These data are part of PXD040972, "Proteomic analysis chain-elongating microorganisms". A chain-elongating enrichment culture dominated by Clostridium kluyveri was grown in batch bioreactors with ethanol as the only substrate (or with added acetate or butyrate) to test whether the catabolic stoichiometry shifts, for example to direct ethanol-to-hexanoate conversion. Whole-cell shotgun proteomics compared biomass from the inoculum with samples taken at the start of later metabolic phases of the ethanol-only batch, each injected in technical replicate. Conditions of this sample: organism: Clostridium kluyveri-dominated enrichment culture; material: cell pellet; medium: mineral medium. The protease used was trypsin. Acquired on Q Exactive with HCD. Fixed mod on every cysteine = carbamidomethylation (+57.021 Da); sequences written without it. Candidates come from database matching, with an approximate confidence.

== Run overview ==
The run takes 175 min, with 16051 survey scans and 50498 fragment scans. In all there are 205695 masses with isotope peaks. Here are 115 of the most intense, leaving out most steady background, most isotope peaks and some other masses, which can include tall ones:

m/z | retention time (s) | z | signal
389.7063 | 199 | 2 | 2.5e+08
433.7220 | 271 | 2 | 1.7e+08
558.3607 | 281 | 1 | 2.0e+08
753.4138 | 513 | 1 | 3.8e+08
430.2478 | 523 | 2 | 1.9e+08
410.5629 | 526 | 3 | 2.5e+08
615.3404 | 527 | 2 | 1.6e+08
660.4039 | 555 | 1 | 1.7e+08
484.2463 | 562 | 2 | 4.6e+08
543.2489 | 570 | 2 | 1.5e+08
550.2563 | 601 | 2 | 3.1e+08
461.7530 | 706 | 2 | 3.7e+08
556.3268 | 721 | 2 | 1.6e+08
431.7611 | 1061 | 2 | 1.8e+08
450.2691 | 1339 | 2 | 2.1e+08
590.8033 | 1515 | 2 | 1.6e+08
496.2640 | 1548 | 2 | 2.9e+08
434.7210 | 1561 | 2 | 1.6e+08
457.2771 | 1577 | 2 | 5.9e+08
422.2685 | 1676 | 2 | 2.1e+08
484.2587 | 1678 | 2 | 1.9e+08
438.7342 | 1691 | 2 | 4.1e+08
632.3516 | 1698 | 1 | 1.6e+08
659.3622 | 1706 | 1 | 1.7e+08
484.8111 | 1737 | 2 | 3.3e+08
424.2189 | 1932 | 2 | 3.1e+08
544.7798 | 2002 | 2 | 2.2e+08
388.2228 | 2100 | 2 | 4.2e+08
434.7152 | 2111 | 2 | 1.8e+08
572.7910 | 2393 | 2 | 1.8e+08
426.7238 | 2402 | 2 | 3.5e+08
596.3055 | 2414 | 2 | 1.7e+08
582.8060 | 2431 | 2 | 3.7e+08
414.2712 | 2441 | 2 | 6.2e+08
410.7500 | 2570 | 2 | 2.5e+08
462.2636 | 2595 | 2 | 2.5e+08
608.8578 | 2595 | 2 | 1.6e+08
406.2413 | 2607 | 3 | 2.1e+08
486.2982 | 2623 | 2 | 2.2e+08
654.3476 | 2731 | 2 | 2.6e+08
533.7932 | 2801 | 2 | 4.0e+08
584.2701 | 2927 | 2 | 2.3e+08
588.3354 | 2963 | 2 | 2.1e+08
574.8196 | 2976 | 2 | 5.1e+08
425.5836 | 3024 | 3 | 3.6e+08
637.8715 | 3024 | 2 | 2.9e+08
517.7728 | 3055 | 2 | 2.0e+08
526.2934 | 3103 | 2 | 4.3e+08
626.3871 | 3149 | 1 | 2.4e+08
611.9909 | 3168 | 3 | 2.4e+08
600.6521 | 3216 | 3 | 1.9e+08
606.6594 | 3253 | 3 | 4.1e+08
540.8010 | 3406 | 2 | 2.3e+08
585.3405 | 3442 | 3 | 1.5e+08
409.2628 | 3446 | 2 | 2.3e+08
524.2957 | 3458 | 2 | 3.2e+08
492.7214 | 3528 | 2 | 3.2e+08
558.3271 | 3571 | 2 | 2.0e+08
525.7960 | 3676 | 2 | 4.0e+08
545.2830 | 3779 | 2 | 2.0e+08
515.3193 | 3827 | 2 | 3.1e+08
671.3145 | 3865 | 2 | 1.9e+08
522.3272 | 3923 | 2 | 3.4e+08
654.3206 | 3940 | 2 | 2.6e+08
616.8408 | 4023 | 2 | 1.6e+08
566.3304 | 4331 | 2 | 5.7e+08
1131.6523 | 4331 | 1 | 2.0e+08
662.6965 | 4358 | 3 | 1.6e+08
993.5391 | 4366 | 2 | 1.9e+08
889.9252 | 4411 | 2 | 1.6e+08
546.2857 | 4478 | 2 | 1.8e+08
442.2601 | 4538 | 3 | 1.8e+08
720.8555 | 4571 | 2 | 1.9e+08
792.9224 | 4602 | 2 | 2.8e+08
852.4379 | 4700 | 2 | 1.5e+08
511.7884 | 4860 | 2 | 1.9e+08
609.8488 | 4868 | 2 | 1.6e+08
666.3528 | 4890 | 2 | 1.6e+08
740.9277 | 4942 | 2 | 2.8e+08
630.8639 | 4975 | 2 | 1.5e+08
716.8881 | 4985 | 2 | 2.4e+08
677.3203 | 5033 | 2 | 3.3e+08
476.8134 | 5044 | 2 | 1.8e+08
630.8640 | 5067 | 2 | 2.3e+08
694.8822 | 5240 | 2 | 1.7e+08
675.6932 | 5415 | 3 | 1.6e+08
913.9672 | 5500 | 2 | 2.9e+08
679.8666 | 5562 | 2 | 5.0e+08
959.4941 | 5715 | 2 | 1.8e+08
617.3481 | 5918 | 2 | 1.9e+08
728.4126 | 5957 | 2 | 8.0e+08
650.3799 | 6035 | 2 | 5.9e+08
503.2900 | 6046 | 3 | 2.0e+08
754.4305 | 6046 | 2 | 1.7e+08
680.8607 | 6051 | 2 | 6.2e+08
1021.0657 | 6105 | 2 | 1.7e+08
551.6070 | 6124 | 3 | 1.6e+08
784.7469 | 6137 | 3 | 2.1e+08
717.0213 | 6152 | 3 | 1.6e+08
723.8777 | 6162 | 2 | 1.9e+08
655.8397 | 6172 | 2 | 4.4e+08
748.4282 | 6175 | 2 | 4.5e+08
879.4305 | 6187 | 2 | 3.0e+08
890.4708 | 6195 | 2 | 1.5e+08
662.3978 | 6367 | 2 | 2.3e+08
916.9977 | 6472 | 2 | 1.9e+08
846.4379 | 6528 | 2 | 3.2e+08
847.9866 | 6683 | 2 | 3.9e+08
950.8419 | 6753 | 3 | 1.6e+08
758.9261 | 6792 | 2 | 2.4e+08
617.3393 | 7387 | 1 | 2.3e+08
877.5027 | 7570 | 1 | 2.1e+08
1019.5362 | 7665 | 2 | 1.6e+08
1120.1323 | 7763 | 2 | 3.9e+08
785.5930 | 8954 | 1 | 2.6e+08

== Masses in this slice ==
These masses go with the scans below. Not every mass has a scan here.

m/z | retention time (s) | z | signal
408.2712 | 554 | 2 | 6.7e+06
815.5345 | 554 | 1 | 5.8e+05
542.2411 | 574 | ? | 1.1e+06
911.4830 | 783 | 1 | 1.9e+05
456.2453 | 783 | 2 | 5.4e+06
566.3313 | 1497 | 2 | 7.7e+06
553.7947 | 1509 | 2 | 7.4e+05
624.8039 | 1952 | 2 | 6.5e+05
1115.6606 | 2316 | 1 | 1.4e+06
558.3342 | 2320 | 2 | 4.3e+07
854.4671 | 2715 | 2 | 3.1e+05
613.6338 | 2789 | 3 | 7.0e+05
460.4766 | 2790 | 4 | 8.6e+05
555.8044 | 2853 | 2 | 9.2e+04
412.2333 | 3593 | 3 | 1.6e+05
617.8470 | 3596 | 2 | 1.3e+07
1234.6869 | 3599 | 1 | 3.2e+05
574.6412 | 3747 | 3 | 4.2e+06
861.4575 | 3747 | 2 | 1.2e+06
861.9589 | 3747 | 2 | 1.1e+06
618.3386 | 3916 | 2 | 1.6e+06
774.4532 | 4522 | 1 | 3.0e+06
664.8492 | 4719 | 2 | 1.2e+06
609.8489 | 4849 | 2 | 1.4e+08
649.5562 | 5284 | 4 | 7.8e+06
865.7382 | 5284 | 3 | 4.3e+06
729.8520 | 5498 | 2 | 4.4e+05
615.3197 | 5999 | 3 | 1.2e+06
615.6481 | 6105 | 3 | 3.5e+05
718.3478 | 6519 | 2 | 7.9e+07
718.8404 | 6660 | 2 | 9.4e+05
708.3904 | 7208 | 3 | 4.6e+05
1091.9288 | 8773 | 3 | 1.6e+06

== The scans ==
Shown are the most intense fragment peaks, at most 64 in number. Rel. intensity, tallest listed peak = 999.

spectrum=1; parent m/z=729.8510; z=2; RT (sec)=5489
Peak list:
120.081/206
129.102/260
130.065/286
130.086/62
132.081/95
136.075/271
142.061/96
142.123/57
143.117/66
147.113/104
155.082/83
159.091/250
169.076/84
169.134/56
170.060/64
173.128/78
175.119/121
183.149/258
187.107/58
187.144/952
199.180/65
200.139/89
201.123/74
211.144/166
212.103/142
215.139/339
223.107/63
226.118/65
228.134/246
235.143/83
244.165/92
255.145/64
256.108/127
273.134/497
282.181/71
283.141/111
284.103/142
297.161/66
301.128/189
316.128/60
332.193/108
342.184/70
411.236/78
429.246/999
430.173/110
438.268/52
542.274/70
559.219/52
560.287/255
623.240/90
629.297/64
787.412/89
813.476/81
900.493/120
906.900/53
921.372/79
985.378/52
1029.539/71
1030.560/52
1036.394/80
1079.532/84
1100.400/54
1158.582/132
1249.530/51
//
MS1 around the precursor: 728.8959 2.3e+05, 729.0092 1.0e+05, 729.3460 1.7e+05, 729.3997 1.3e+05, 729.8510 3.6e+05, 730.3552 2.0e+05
Peptide: NWEELNIMPGGAK
Certainty: 90%
Peaks accounted for:
429.246 y5
273.134 a2
129.102 y1-H2O
560.287 y6
159.091 W immonium
301.128 b2
284.103 b2-NH3
212.103 internal PGG
1158.582 y11
900.493 y9
283.141 internal PGGA
430.173 b3
332.193 y4
147.113 y1
787.412 y8
200.139 y2-H2O
201.123 y2-NH3
1029.539 y10
342.184 internal IMP
130.086 y1-NH3
559.219 b4

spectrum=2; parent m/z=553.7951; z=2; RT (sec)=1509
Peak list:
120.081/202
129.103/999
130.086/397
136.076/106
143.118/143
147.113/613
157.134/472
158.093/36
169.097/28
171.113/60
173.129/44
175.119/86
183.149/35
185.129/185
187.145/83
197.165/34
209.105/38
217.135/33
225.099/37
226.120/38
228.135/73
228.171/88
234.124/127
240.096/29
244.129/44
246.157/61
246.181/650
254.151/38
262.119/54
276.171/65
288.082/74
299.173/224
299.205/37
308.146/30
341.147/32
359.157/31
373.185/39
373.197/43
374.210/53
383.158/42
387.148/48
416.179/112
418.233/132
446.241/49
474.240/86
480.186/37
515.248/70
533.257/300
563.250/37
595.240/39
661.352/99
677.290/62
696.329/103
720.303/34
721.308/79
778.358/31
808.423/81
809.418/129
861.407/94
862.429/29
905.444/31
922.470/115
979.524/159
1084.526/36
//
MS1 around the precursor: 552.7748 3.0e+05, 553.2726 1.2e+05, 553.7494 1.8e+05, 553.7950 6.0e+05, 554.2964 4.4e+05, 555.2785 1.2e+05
Peptide: ALNFKN[Deamidated]GDVK
Certainty: 99%
Peaks accounted for:
129.103 y1-H2O
246.181 y2
147.113 y1
157.134 a2
130.086 y1-NH3
533.257 y5
299.173 b3
120.081 F immonium
185.129 b2
418.233 y4
234.124 internal NF-CO
922.470 y8
416.179 internal KN[Deamidated]GD
661.352 y6
861.407 b8
228.171 y2-H2O
808.423 y7
288.082 internal N[Deamidated]GD
228.135 internal LN
515.248 y5-H2O
276.171 internal FK
262.119 internal NF
446.241 b4
244.129 internal KN[Deamidated]
905.444 y8-NH3

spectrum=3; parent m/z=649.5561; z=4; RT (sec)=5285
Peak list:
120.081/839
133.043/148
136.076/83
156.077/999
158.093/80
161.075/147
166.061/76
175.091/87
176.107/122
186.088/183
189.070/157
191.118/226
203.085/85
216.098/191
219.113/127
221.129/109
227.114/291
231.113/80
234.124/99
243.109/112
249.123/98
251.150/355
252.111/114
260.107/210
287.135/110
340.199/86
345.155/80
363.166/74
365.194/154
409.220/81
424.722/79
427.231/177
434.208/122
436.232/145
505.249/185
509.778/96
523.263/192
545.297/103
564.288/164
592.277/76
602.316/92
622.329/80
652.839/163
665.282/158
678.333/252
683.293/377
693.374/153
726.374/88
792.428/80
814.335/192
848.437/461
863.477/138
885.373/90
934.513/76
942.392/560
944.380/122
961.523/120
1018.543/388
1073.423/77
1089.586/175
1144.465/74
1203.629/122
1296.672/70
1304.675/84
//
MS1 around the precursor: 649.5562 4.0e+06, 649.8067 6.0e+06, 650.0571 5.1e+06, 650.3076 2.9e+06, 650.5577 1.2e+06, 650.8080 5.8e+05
Peptide: LHNASCMAGMAFTNAGLGINHSLAH
Certainty: 99%
Peaks accounted for:
156.077 y1
120.081 F immonium
942.392 b9
848.437 y8
1018.543 y10
683.293 b6
251.150 b2
227.114 y2
678.333 y6
191.118 internal AF-CO
260.107 internal MAG
814.335 b7
523.263 b5
216.098 internal TN
505.249 b5-H2O
186.088 internal NA
427.231 y4
1089.586 y11
564.288 y5
652.839 y13^2
665.282 b6-H2O
189.070 internal GM
365.194 b3
133.043 C(cam) immonium
161.075 internal GM-CO
436.232 b4
219.113 internal AF
1203.629 y12
961.523 y9
252.111 internal HN
243.109 internal NAG
287.135 internal TNA
221.129 internal FT-CO
545.297 y11^2
249.123 internal FT
509.778 y10^2
602.316 y12^2
885.373 b8
726.374 y14^2
175.091 internal MA-CO
340.199 y3
203.085 internal MA
1304.675 y13
409.220 y4-H2O
231.113 internal FT-H2O
158.093 internal NA-CO
345.155 internal FTN-H2O
424.722 y8^2
1073.423 b10
1144.465 b11
363.166 internal FTN

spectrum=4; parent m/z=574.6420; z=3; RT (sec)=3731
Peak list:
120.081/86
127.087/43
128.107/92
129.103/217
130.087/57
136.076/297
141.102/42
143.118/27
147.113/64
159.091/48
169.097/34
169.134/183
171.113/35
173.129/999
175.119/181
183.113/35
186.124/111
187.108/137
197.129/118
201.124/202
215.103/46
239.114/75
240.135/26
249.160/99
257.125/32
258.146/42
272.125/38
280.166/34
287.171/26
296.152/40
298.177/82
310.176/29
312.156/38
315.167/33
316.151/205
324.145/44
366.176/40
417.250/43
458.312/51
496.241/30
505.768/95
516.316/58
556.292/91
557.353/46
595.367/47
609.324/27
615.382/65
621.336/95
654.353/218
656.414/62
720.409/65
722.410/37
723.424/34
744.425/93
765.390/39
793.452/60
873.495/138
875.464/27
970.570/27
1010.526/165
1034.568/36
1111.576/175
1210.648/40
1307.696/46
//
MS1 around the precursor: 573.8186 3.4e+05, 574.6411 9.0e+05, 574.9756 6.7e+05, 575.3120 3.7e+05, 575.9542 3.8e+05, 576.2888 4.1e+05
Peptide: TVDVPVTHEEVVIER
Certainty: 99%
Peaks accounted for:
173.129 a2
654.353 y11^2
316.151 b3
201.124 b2
169.134 internal VP-CO
175.119 y1
1111.576 y9
1010.526 y8
187.108 internal VD-CO
197.129 internal VP
505.768 y8^2
744.425 y6
556.292 y9^2
298.177 internal PVT
239.114 internal TH
615.382 y5
516.316 y4
1307.696 y11
215.103 internal VD
417.250 y3
1210.648 y10
765.390 b14-H2O^2
312.156 internal DVP
183.113 b2-H2O
280.166 internal PVT-H2O

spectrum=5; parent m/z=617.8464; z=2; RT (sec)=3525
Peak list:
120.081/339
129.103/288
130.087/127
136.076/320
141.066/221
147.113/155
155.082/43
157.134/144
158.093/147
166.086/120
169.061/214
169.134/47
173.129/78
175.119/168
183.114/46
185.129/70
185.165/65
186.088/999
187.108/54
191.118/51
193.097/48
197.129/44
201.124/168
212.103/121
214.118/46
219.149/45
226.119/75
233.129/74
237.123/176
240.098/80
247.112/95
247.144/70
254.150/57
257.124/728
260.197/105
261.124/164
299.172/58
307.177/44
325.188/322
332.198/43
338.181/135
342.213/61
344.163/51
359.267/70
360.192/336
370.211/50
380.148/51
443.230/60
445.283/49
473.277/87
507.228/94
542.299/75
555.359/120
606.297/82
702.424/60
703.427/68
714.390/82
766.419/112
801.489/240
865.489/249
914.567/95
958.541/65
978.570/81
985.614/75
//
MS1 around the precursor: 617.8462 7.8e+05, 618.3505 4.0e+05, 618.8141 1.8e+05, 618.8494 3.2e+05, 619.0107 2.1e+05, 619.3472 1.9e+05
Peptide: ANAIVM[Oxidation]PYVIK
Certainty: 99%
Peaks accounted for:
186.088 b2
257.124 b3
360.192 internal PYV
136.076 Y immonium
129.103 y1-H2O
865.489 y7
801.489 y7-CH4SO
169.061 b2-NH3
147.113 y1
158.093 a2
130.087 y1-NH3
766.419 y6
260.197 y2
914.567 y8-CH4SO
507.228 internal VM[Oxidation]PY
473.277 internal PYVI
978.570 y8
240.098 b3-NH3
985.614 y9-CH4SO
359.267 y3
342.213 a4
702.424 y6-CH4SO
299.172 internal NAI
344.163 internal VM[Oxidation]P
370.211 b4

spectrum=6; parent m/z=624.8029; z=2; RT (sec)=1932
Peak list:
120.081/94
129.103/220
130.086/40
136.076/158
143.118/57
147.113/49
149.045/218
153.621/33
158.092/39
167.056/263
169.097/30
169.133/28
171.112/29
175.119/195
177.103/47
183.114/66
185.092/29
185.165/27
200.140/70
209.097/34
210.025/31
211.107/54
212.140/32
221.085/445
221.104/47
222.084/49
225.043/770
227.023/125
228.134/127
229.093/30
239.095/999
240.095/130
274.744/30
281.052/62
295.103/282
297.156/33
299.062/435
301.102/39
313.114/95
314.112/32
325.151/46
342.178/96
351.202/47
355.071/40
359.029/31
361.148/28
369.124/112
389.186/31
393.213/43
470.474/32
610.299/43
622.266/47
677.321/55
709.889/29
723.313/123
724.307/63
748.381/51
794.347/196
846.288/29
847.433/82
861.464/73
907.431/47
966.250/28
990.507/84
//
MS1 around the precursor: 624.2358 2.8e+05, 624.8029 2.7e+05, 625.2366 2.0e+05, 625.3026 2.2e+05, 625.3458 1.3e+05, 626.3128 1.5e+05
Peptide: LNNLATSNMDR
Certainty: 90%
Peaks accounted for:
794.347 y7
175.119 y1
228.134 b2
723.313 y6
342.178 b3
200.140 a2
211.107 b2-NH3
907.431 y8
622.266 y5
325.151 b3-NH3
158.092 y1-NH3

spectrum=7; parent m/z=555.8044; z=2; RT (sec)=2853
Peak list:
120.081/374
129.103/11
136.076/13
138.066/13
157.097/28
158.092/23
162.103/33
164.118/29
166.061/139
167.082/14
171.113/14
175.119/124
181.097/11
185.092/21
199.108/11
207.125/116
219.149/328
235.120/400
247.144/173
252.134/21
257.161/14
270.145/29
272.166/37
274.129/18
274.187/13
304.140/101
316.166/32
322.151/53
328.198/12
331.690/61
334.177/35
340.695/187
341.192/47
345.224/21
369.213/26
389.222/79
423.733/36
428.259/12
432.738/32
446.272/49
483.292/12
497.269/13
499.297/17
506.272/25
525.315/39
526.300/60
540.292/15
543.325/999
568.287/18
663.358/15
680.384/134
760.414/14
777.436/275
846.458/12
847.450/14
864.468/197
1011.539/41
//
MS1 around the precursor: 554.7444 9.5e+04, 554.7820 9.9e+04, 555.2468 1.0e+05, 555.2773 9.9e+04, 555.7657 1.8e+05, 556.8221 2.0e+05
Peptide: VFSPHPTAVR
Certainty: 99%
Peaks accounted for:
543.325 y5
235.120 internal PH
120.081 F immonium
219.149 a2
777.436 y7
864.468 y8
340.695 y6^2
247.144 b2
680.384 y6
175.119 y1
207.125 internal PH-CO
304.140 internal SPH-H2O
389.222 y7^2
331.690 y6-H2O^2
526.300 y5-NH3
322.151 internal SPH
446.272 y4
1011.539 y9
525.315 y5-H2O
272.166 y5^2
423.733 y8-H2O^2
334.177 b3
432.738 y8^2
316.166 b3-H2O
270.145 internal PTA
157.097 internal SP-CO
369.213 internal PTAV
506.272 y9^2
158.092 y1-NH3
345.224 y3
185.092 internal SP
252.134 internal PTA-H2O
568.287 b5
663.358 y6-NH3
540.292 a5
257.161 y2-NH3
760.414 y7-NH3
847.450 y8-NH3
167.082 internal SP-H2O
171.113 internal AV
497.269 y9-H2O^2
274.187 y2
846.458 y8-H2O
328.198 y3-NH3
428.259 y4-H2O
181.097 internal PT-H2O
199.108 internal PT

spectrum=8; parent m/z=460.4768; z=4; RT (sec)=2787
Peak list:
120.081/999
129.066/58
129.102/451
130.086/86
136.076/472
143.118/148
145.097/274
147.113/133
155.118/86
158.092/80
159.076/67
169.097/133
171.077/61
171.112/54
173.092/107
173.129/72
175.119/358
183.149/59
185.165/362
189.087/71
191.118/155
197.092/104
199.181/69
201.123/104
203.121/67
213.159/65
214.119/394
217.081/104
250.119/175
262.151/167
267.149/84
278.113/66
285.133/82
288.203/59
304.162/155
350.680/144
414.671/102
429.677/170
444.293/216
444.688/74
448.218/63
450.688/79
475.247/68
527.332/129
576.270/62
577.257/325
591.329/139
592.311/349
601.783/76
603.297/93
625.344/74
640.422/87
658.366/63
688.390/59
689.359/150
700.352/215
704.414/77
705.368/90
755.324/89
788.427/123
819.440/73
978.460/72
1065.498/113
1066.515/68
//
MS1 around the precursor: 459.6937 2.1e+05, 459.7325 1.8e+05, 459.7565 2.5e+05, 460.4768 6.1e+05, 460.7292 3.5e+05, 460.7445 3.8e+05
Peptide: LVNYFHSAAMKGEESR
Certainty: 90%
Peaks accounted for:
120.081 F immonium
136.076 Y immonium
185.165 a2
175.119 y1
577.257 y5
262.151 y2
1065.498 y10
158.092 y1-NH3
601.783 y11^2
978.460 y9
213.159 b2

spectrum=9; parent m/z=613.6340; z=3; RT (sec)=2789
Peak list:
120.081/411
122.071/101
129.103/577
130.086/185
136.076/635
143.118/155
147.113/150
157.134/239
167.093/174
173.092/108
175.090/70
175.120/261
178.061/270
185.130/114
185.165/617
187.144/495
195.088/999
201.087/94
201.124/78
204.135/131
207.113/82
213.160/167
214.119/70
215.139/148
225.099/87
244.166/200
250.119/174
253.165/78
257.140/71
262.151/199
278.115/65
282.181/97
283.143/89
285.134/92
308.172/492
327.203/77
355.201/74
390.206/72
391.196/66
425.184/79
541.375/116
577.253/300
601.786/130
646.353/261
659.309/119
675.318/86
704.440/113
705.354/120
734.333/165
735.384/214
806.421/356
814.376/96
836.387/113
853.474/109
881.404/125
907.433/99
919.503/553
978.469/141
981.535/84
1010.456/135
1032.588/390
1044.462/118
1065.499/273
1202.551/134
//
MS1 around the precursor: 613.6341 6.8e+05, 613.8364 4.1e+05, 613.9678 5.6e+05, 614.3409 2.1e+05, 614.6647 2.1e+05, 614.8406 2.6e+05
The same neutral mass as scan 8, in a different charge state and at about the same time. Recurring here: scan 8's b2, y1, y2, y5, y9, y10 and y11^2.
Peptide: LVNYFHSAAMKGEESR
Certainty: 99%
Peaks accounted for:
136.076 Y immonium
185.165 a2
120.081 F immonium
577.253 y5
1065.499 y10
175.120 y1
262.151 y2
213.160 b2
978.469 y9
1202.551 y11
601.786 y11^2
705.354 y6
836.387 y7
907.433 y8
675.318 y12^2
425.184 internal NYF
327.203 b3
391.196 y3

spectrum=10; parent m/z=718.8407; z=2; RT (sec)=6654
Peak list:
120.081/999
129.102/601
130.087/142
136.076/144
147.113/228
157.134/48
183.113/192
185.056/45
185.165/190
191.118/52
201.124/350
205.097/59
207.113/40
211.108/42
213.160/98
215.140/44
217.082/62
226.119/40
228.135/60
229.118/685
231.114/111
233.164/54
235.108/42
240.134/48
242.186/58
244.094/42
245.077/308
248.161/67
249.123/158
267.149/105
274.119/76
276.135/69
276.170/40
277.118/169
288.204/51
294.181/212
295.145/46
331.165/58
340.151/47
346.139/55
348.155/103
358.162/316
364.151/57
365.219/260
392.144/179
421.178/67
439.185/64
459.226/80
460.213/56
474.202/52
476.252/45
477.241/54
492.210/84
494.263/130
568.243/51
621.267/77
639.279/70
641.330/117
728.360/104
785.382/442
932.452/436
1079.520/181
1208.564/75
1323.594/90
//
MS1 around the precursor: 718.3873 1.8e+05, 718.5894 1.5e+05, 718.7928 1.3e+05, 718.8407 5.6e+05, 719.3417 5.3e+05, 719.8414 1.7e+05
Peptide: IN[Deamidated]EFFGSFEAFK
Certainty: 99%
Peaks accounted for:
120.081 F immonium
229.118 b2
129.102 y1-H2O
785.382 y7
932.452 y8
201.124 a2
358.162 b3
245.077 internal N[Deamidated]E
365.219 y3
147.113 y1
294.181 y2
1079.520 y9
392.144 internal N[Deamidated]EF
277.118 internal EF
249.123 internal EF-CO
130.087 y1-NH3
494.263 y4
641.330 y5
267.149 internal FF-CO
728.360 y6
348.155 internal FEA
1323.594 y11
1208.564 y10
217.082 internal N[Deamidated]E-CO
205.097 internal FG
364.151 internal SFE
346.139 internal SFE-H2O
340.151 b3-H2O
295.145 internal FF
476.252 y4-H2O
211.108 b2-H2O
235.108 internal SF
207.113 internal SF-CO
276.170 y2-H2O

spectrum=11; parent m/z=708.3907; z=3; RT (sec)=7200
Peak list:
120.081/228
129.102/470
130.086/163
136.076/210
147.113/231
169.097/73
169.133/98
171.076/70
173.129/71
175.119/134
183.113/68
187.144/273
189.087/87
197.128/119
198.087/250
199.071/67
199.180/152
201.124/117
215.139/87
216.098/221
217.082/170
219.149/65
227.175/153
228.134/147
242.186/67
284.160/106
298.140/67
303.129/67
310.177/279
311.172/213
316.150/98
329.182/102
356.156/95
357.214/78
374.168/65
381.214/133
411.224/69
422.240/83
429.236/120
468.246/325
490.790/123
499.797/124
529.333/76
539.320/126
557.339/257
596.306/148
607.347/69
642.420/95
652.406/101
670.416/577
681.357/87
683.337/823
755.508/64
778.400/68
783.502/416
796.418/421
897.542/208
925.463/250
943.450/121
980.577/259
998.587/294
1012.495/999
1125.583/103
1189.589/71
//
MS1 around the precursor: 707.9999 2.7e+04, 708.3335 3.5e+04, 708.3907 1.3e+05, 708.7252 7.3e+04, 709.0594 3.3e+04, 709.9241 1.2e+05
Peptide: KLDSIILNTLSEISQSAYK
Certainty: 99%
Peaks accounted for:
1012.495 y9
683.337 y6
670.416 b6
129.102 y1-H2O
796.418 y7
783.502 b7
468.246 y4
998.587 b9
310.177 y2
187.144 internal TL-CO
980.577 b9-H2O
925.463 y8
198.087 internal NT-H2O
147.113 y1
216.098 internal NT
311.172 internal LNT-H2O
136.076 Y immonium
897.542 b8
217.082 internal SE
130.086 y1-NH3
227.175 internal II
199.180 internal II-CO
596.306 y5
228.134 internal LN
381.214 y3
539.320 b5-H2O
499.797 b9^2
490.790 b9-H2O^2
429.236 internal LDSI
197.128 internal TL-H2O
201.124 internal SI
1125.583 y10
329.182 internal LNT
652.406 b6-H2O
316.150 internal LDS
642.420 a6
215.139 internal TL
189.087 internal SE-CO
357.214 b3
173.129 internal SI-CO
183.113 internal SI-H2O
298.140 internal LDS-H2O
199.071 internal SE-H2O
242.186 b2
303.129 internal SQS
374.168 internal SQSA
755.508 a7

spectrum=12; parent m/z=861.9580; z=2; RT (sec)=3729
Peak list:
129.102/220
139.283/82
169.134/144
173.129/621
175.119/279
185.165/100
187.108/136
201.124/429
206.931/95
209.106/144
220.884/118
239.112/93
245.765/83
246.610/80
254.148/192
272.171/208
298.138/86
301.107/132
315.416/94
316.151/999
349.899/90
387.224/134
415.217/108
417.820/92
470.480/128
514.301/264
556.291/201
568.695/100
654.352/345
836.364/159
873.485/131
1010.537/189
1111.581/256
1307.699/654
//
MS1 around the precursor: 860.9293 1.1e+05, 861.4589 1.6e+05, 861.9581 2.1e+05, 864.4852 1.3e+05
Peptide: TVDVPVTHEEVVIER with an M+1 precursor
Certainty: 90%
Peaks accounted for:
316.151 b3
1307.699 y11
173.129 a2
201.124 b2
654.352 y11^2
175.119 y1
1111.581 y9
556.291 y9^2
1010.537 y8
387.224 a4
415.217 b4
239.112 internal TH
298.138 b3-H2O

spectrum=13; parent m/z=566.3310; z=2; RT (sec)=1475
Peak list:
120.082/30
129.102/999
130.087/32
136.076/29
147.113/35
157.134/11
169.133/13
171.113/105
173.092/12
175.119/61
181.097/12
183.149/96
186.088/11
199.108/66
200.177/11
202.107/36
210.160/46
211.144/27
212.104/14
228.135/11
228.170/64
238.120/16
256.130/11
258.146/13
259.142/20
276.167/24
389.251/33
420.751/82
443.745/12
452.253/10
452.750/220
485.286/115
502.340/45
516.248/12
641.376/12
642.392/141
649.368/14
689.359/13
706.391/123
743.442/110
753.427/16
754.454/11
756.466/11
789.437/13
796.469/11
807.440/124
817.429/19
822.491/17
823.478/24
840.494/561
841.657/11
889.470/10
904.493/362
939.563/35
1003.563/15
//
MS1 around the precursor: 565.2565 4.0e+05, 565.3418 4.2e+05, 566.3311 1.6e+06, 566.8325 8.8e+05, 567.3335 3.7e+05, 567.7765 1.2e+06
Peptide: KVPTGM[Oxidation]LITR
Certainty: 99%
Peaks accounted for:
840.494 y8-CH4SO
904.493 y8
452.750 y8^2
642.392 y6-CH4SO
807.440 y7
706.391 y6
743.442 y7-CH4SO
420.751 y8-CH4SO^2
228.170 b2
175.119 y1
210.160 b2-H2O
502.340 y4
939.563 y9-CH4SO
389.251 y3
211.144 b2-NH3
276.167 y2
259.142 y2-NH3
238.120 internal PTG-H2O
1003.563 y9
649.368 y5
689.359 y6-NH3
789.437 y7-H2O
516.248 internal PTGM[Oxidation]L
443.745 y8-H2O^2
200.177 a2
256.130 internal PTG

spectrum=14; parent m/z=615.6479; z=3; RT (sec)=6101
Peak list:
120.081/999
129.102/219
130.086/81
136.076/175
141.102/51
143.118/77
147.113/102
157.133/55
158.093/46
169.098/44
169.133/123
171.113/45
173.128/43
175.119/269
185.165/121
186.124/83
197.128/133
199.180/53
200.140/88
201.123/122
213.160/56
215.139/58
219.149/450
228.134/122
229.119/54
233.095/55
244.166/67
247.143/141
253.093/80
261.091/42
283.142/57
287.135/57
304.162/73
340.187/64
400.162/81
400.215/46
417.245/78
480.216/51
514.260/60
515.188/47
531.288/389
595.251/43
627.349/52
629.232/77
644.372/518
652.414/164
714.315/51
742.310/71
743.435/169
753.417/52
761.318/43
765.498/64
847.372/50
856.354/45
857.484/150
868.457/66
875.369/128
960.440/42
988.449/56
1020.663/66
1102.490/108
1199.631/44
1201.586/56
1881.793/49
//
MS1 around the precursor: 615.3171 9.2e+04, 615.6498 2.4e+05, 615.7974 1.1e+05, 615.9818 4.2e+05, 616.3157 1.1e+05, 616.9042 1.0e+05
Peptide: FVFDHN[Deamidated]NINVLNLER
Certainty: 80%
Next best: FVFDHNN[Deamidated]INVLNLER - 15%
Fragments explained for the leading candidate:
120.081 F immonium
644.372 y5
219.149 a2
531.288 y4
175.119 y1
743.435 y6
857.484 y7
247.143 b2
875.369 b7
228.134 internal NI
185.165 internal VL-CO
1102.490 b9
200.140 internal NI-CO
400.162 internal FDH
253.093 internal DH
417.245 y3
304.162 y2
514.260 y4-NH3
287.135 y2-NH3
213.160 internal VL
988.449 b8
627.349 y5-NH3
847.372 a7
515.188 internal FDHN[Deamidated]
400.215 y3-NH3
158.093 y1-NH3
1199.631 y10
761.318 b6

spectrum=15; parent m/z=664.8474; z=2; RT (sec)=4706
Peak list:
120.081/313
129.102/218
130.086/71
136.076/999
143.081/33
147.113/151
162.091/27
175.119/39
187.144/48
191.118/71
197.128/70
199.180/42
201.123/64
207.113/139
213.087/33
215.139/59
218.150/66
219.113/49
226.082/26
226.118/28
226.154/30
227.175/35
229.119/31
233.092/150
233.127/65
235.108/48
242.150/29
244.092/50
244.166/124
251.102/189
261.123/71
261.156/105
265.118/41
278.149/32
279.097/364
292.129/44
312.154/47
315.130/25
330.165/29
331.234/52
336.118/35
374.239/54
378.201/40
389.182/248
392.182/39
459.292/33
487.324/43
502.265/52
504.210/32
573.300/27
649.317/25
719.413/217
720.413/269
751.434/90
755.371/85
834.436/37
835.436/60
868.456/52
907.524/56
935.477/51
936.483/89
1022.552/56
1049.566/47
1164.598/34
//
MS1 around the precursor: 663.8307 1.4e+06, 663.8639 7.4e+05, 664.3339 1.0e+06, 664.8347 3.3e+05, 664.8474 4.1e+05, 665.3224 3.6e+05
Peptide: AAYDGVTYLINK with an M+1 precursor
Certainty: 98%
Peaks accounted for:
136.076 Y immonium
129.102 y1-H2O
147.113 y1
261.156 y2
751.434 y6
130.086 y1-NH3
1022.552 y9
907.524 y8
374.239 y3
487.324 y4
378.201 internal TYL
336.118 internal YDG
143.081 b2
278.149 a3

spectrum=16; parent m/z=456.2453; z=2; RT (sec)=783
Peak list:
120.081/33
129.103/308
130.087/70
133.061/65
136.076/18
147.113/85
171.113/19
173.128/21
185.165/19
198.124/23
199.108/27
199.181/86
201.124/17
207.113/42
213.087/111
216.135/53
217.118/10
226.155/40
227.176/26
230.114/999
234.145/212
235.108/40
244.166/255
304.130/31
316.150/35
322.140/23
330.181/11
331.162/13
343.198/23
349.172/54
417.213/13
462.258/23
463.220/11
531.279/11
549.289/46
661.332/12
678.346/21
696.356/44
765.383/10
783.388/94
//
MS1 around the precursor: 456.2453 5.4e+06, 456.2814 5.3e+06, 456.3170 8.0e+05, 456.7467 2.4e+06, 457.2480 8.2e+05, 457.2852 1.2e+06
Peptide: KSFSLDSK
Certainty: 99%
Peaks accounted for:
129.103 y1-H2O
234.145 y2
783.388 y7
147.113 y1
130.087 y1-NH3
349.172 y3
216.135 b2
549.289 y5
696.356 y6
316.150 internal SLD
120.081 F immonium
304.130 internal SFS-H2O
199.108 b2-NH3
198.124 b2-H2O
462.258 y4
322.140 internal SFS
678.346 b6
331.162 y3-H2O
531.279 y5-H2O
463.220 internal FSLD
217.118 y2-NH3
765.383 b7

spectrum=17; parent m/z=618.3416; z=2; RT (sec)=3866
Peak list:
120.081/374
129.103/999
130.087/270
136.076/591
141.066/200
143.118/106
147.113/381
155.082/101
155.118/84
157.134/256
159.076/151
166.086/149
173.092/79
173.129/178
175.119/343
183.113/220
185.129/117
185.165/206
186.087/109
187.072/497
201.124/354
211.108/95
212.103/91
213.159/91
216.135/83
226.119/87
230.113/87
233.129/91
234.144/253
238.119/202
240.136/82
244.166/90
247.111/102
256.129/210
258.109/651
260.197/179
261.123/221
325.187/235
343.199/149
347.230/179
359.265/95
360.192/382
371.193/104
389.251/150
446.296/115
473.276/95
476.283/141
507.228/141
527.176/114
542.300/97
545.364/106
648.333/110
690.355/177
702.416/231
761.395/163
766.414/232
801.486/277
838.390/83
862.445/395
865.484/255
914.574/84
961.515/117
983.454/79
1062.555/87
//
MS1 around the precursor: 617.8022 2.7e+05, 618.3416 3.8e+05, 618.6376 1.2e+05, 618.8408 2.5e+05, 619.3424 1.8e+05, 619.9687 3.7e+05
Relative to scan 5, this peptide measures about 0.99 Da heavier. Shared peaks include that scan's y1, y2, y3, y6 and y7. Shifted by that mass: scan 5's b2 to 187.072, b3 to 258.109, b4 to 371.193.
Peptide: AN[Deamidated]AIVM[Oxidation]PYVIK
Certainty: 98%
Peaks accounted for:
129.103 y1-H2O
258.109 b3
136.076 Y immonium
187.072 b2
360.192 internal PYV
147.113 y1
801.486 y7-CH4SO
130.087 y1-NH3
865.484 y7
766.414 y6
702.416 y6-CH4SO
260.197 y2
159.076 a2
343.199 a4
507.228 internal VM[Oxidation]PY
371.193 b4
473.276 internal PYVI
359.265 y3
230.113 a3
914.574 y8-CH4SO

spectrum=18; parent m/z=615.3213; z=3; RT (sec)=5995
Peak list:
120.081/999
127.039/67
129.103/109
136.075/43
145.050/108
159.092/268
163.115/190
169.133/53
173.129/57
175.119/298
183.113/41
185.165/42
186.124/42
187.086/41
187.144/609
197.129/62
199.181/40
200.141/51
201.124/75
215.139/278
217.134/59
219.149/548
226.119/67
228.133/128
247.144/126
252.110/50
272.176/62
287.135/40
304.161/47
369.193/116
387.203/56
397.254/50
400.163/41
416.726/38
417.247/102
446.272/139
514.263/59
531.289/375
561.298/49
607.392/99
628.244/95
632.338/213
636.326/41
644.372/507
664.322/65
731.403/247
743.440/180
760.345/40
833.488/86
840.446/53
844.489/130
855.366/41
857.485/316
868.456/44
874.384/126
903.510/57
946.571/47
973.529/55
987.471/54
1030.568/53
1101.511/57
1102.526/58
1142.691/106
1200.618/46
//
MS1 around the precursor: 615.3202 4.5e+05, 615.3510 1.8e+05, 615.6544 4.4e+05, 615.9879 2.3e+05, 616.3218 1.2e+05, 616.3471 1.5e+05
Peptide: FVFDHNNINVLNLER
Certainty: 99%
Peaks accounted for:
120.081 F immonium
219.149 a2
644.372 y5
531.289 y4
857.485 y7
175.119 y1
743.440 y6
228.133 internal NI
874.384 b7
247.144 b2
417.247 y3
514.263 y4-NH3
1101.511 b9
987.471 b8
200.141 internal NI-CO
252.110 internal HN
304.161 y2
400.163 internal FDH
760.345 b6
287.135 y2-NH3

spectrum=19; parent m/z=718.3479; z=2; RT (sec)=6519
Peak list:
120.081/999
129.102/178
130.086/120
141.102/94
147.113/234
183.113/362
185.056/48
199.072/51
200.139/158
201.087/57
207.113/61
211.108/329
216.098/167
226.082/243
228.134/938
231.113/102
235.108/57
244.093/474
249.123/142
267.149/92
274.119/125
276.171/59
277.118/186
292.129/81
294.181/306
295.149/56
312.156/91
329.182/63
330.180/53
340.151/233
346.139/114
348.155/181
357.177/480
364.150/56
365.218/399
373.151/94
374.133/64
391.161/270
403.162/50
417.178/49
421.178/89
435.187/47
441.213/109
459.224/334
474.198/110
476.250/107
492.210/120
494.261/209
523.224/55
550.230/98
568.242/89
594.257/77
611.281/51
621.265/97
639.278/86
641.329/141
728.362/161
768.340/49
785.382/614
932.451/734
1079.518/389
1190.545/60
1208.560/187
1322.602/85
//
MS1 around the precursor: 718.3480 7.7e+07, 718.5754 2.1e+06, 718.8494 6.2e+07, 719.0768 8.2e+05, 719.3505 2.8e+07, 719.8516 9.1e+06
Relative to scan 10, this peptide measures about 0.99 Da lighter. The peaks in common include scan 10's y3, y4, y5, y6, y7, y8, y9 and y10. Shifted by that mass: scan 10's b2 to 228.134, b3 to 357.177, y11 to 1322.602.
Peptide: INEFFGSFEAFK
Certainty: 99%
Peaks accounted for:
120.081 F immonium
228.134 b2
932.451 y8
785.382 y7
357.177 b3
244.093 internal NE
365.218 y3
1079.518 y9
211.108 b2-NH3
294.181 y2
391.161 internal NEF
226.082 internal NE-H2O
147.113 y1
340.151 b3-NH3
494.261 y4
1208.560 y10
277.118 internal EF
348.155 internal FEA
129.102 y1-H2O
216.098 internal NE-CO
728.362 y6
200.139 a2
249.123 internal EF-CO
641.329 y5
274.119 internal FGS-H2O
130.086 y1-NH3
346.139 internal SFE-H2O
476.250 y4-H2O
373.151 internal NEF-H2O
1322.602 y11
292.129 internal FGS
329.182 a3
207.113 internal SF-CO
1190.545 y10-H2O
276.171 y2-H2O
201.087 internal EA
235.108 internal SF
364.150 internal SFE
435.187 internal SFEA

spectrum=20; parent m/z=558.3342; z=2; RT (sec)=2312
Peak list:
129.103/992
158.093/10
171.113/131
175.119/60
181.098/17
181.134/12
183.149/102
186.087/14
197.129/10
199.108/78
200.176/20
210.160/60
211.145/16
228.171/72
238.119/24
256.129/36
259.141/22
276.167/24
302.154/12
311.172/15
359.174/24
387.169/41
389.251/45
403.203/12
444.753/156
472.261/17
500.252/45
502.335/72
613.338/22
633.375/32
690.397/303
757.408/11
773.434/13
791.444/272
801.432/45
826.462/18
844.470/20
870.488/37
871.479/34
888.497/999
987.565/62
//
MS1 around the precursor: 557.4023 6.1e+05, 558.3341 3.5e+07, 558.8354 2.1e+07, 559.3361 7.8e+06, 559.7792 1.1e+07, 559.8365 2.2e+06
Against scan 13, this peptide measures about 15.99 Da lighter. Shared peaks include scan 13's b2, y1, y2, y3 and y4. Moved by the same mass, divided by the ion's charge: that scan's y5 to 633.375, y6 to 690.397, y7 to 791.444, y8 to 888.497, y8^2 to 444.753.
Peptide: KVPTGMLITR
Certainty: 99%
Peaks accounted for:
888.497 y8
690.397 y6
791.444 y7
444.753 y8^2
171.113 internal PT-CO
199.108 internal PT
502.335 y4
228.171 b2
987.565 y9
175.119 y1
210.160 b2-H2O
500.252 internal PTGML
389.251 y3
387.169 internal PTGM
870.488 y8-H2O
256.129 internal PTG
871.479 y8-NH3
633.375 y5
276.167 y2
238.119 internal PTG-H2O
613.338 internal PTGMLI
259.141 y2-NH3
200.176 a2
181.098 internal PT-H2O
211.145 b2-NH3
773.434 y7-H2O
403.203 internal TGML
302.154 internal GML
158.093 y1-NH3
197.129 internal VP

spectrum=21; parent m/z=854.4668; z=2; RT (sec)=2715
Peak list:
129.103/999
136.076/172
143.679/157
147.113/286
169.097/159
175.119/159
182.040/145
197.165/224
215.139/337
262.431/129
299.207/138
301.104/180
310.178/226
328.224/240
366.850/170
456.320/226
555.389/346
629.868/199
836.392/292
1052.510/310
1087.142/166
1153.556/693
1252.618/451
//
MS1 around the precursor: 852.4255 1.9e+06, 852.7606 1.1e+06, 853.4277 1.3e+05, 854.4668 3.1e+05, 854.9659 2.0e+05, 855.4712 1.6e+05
Peptide: KTLIVTAESNQNVYK
Certainty: 90%
Peaks accounted for:
129.103 y1-H2O
1153.556 y10
1252.618 y11
555.389 b5
215.139 internal TL
1052.510 y9
147.113 y1
328.224 internal TLI
456.320 b4
310.178 y2
136.076 Y immonium

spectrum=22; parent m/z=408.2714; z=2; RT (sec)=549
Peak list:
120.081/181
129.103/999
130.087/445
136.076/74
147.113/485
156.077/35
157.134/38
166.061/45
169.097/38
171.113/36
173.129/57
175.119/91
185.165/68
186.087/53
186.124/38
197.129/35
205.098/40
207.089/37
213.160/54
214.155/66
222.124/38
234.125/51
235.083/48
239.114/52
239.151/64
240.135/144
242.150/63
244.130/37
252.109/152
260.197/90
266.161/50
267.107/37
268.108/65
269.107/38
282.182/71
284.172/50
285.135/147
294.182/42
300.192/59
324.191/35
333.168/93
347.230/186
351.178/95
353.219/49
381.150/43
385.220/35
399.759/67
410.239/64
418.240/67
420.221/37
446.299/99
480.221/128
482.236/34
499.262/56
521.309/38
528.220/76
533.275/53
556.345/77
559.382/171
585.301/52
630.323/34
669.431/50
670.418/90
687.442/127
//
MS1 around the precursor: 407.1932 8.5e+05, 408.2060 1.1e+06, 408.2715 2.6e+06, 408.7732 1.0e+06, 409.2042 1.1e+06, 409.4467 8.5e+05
Peptide: KQIVSIK
Certainty: 99%
Peaks accounted for:
129.103 y1-H2O
147.113 y1
130.087 y1-NH3
347.230 y3
559.382 y5
240.135 b2-NH3
687.442 y6
446.299 y4
260.197 y2
670.418 y6-NH3
556.345 b5
282.182 internal IVS-H2O
399.759 prec-NH3^2
239.151 b2-H2O
300.192 internal IVS
669.431 b6
353.219 b3-NH3

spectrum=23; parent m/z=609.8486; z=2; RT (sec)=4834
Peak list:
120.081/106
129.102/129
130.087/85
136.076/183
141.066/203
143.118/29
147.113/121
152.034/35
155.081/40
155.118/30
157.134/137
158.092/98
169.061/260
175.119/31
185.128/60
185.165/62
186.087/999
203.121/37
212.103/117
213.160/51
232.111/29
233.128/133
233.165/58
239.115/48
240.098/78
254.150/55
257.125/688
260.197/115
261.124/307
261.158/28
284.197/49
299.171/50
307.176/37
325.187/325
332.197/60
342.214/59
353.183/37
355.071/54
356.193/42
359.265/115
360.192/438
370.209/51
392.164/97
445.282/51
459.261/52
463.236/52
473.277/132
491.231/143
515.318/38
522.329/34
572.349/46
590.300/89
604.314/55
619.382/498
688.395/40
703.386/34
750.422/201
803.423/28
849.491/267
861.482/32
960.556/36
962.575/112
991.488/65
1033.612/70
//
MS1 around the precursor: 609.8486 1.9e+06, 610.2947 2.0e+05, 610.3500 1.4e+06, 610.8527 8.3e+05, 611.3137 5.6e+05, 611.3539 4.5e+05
Relative to scan 5, the neutral mass is about 16.00 Da lighter. Recurring here: scan 5's b2, b3, b4, y1, y2 and y3. Shifted by that mass: scan 5's y6 to 750.422, y7 to 849.491, y8 to 962.575.
Peptide: ANAIVMPYVIK
Certainty: 99%
Peaks accounted for:
186.087 b2
257.125 b3
619.382 y5
360.192 internal PYV
261.124 internal PY
849.491 y7
169.061 b2-NH3
750.422 y6
136.076 Y immonium
491.231 internal VMPY
157.134 internal AI-CO
233.128 internal PY-CO
473.277 y8-NH3^2
129.102 y1-H2O
147.113 y1
359.265 y3
260.197 y2
962.575 y8
158.092 a2
392.164 internal MPY
130.087 y1-NH3
240.098 b3-NH3
1033.612 y9
185.165 internal IV-CO
185.128 internal AI
342.214 a4
370.209 b4
213.160 internal IV
299.171 internal NAI
284.197 internal AIV
239.115 b3-H2O
353.183 b4-NH3
522.329 y4

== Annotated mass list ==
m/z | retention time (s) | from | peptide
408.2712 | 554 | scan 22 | KQIVSIK
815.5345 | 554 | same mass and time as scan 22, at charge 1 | KQIVSIK
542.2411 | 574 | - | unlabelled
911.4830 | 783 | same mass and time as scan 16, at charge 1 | KSFSLDSK
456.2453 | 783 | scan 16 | KSFSLDSK
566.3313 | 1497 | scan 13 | KVPTGM[Oxidation]LITR
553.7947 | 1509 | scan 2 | ALNFKN[Deamidated]GDVK
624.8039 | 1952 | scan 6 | LNNLATSNMDR
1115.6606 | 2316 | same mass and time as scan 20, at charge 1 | KVPTGMLITR
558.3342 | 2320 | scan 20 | KVPTGMLITR
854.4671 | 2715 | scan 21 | KTLIVTAESNQNVYK
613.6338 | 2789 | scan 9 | LVNYFHSAAMKGEESR
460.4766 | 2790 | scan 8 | LVNYFHSAAMKGEESR
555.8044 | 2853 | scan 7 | VFSPHPTAVR
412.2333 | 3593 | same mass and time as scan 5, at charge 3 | ANAIVM[Oxidation]PYVIK
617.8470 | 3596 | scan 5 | ANAIVM[Oxidation]PYVIK
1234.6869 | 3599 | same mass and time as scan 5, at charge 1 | ANAIVM[Oxidation]PYVIK
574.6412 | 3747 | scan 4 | TVDVPVTHEEVVIER
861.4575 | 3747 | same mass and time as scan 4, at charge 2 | TVDVPVTHEEVVIER
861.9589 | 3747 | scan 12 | TVDVPVTHEEVVIER with an M+1 precursor
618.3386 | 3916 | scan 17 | AN[Deamidated]AIVM[Oxidation]PYVIK
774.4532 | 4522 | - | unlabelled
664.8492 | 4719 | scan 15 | AAYDGVTYLINK with an M+1 precursor
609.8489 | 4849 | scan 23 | ANAIVMPYVIK
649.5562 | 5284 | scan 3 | LHNASCMAGMAFTNAGLGINHSLAH
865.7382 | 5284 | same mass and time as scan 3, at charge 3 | LHNASCMAGMAFTNAGLGINHSLAH
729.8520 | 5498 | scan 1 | NWEELNIMPGGAK
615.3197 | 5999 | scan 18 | FVFDHNNINVLNLER
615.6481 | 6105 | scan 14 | FVFDHN[Deamidated]NINVLNLER (site uncertain)
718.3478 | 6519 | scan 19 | INEFFGSFEAFK
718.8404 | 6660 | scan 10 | IN[Deamidated]EFFGSFEAFK
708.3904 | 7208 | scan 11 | KLDSIILNTLSEISQSAYK
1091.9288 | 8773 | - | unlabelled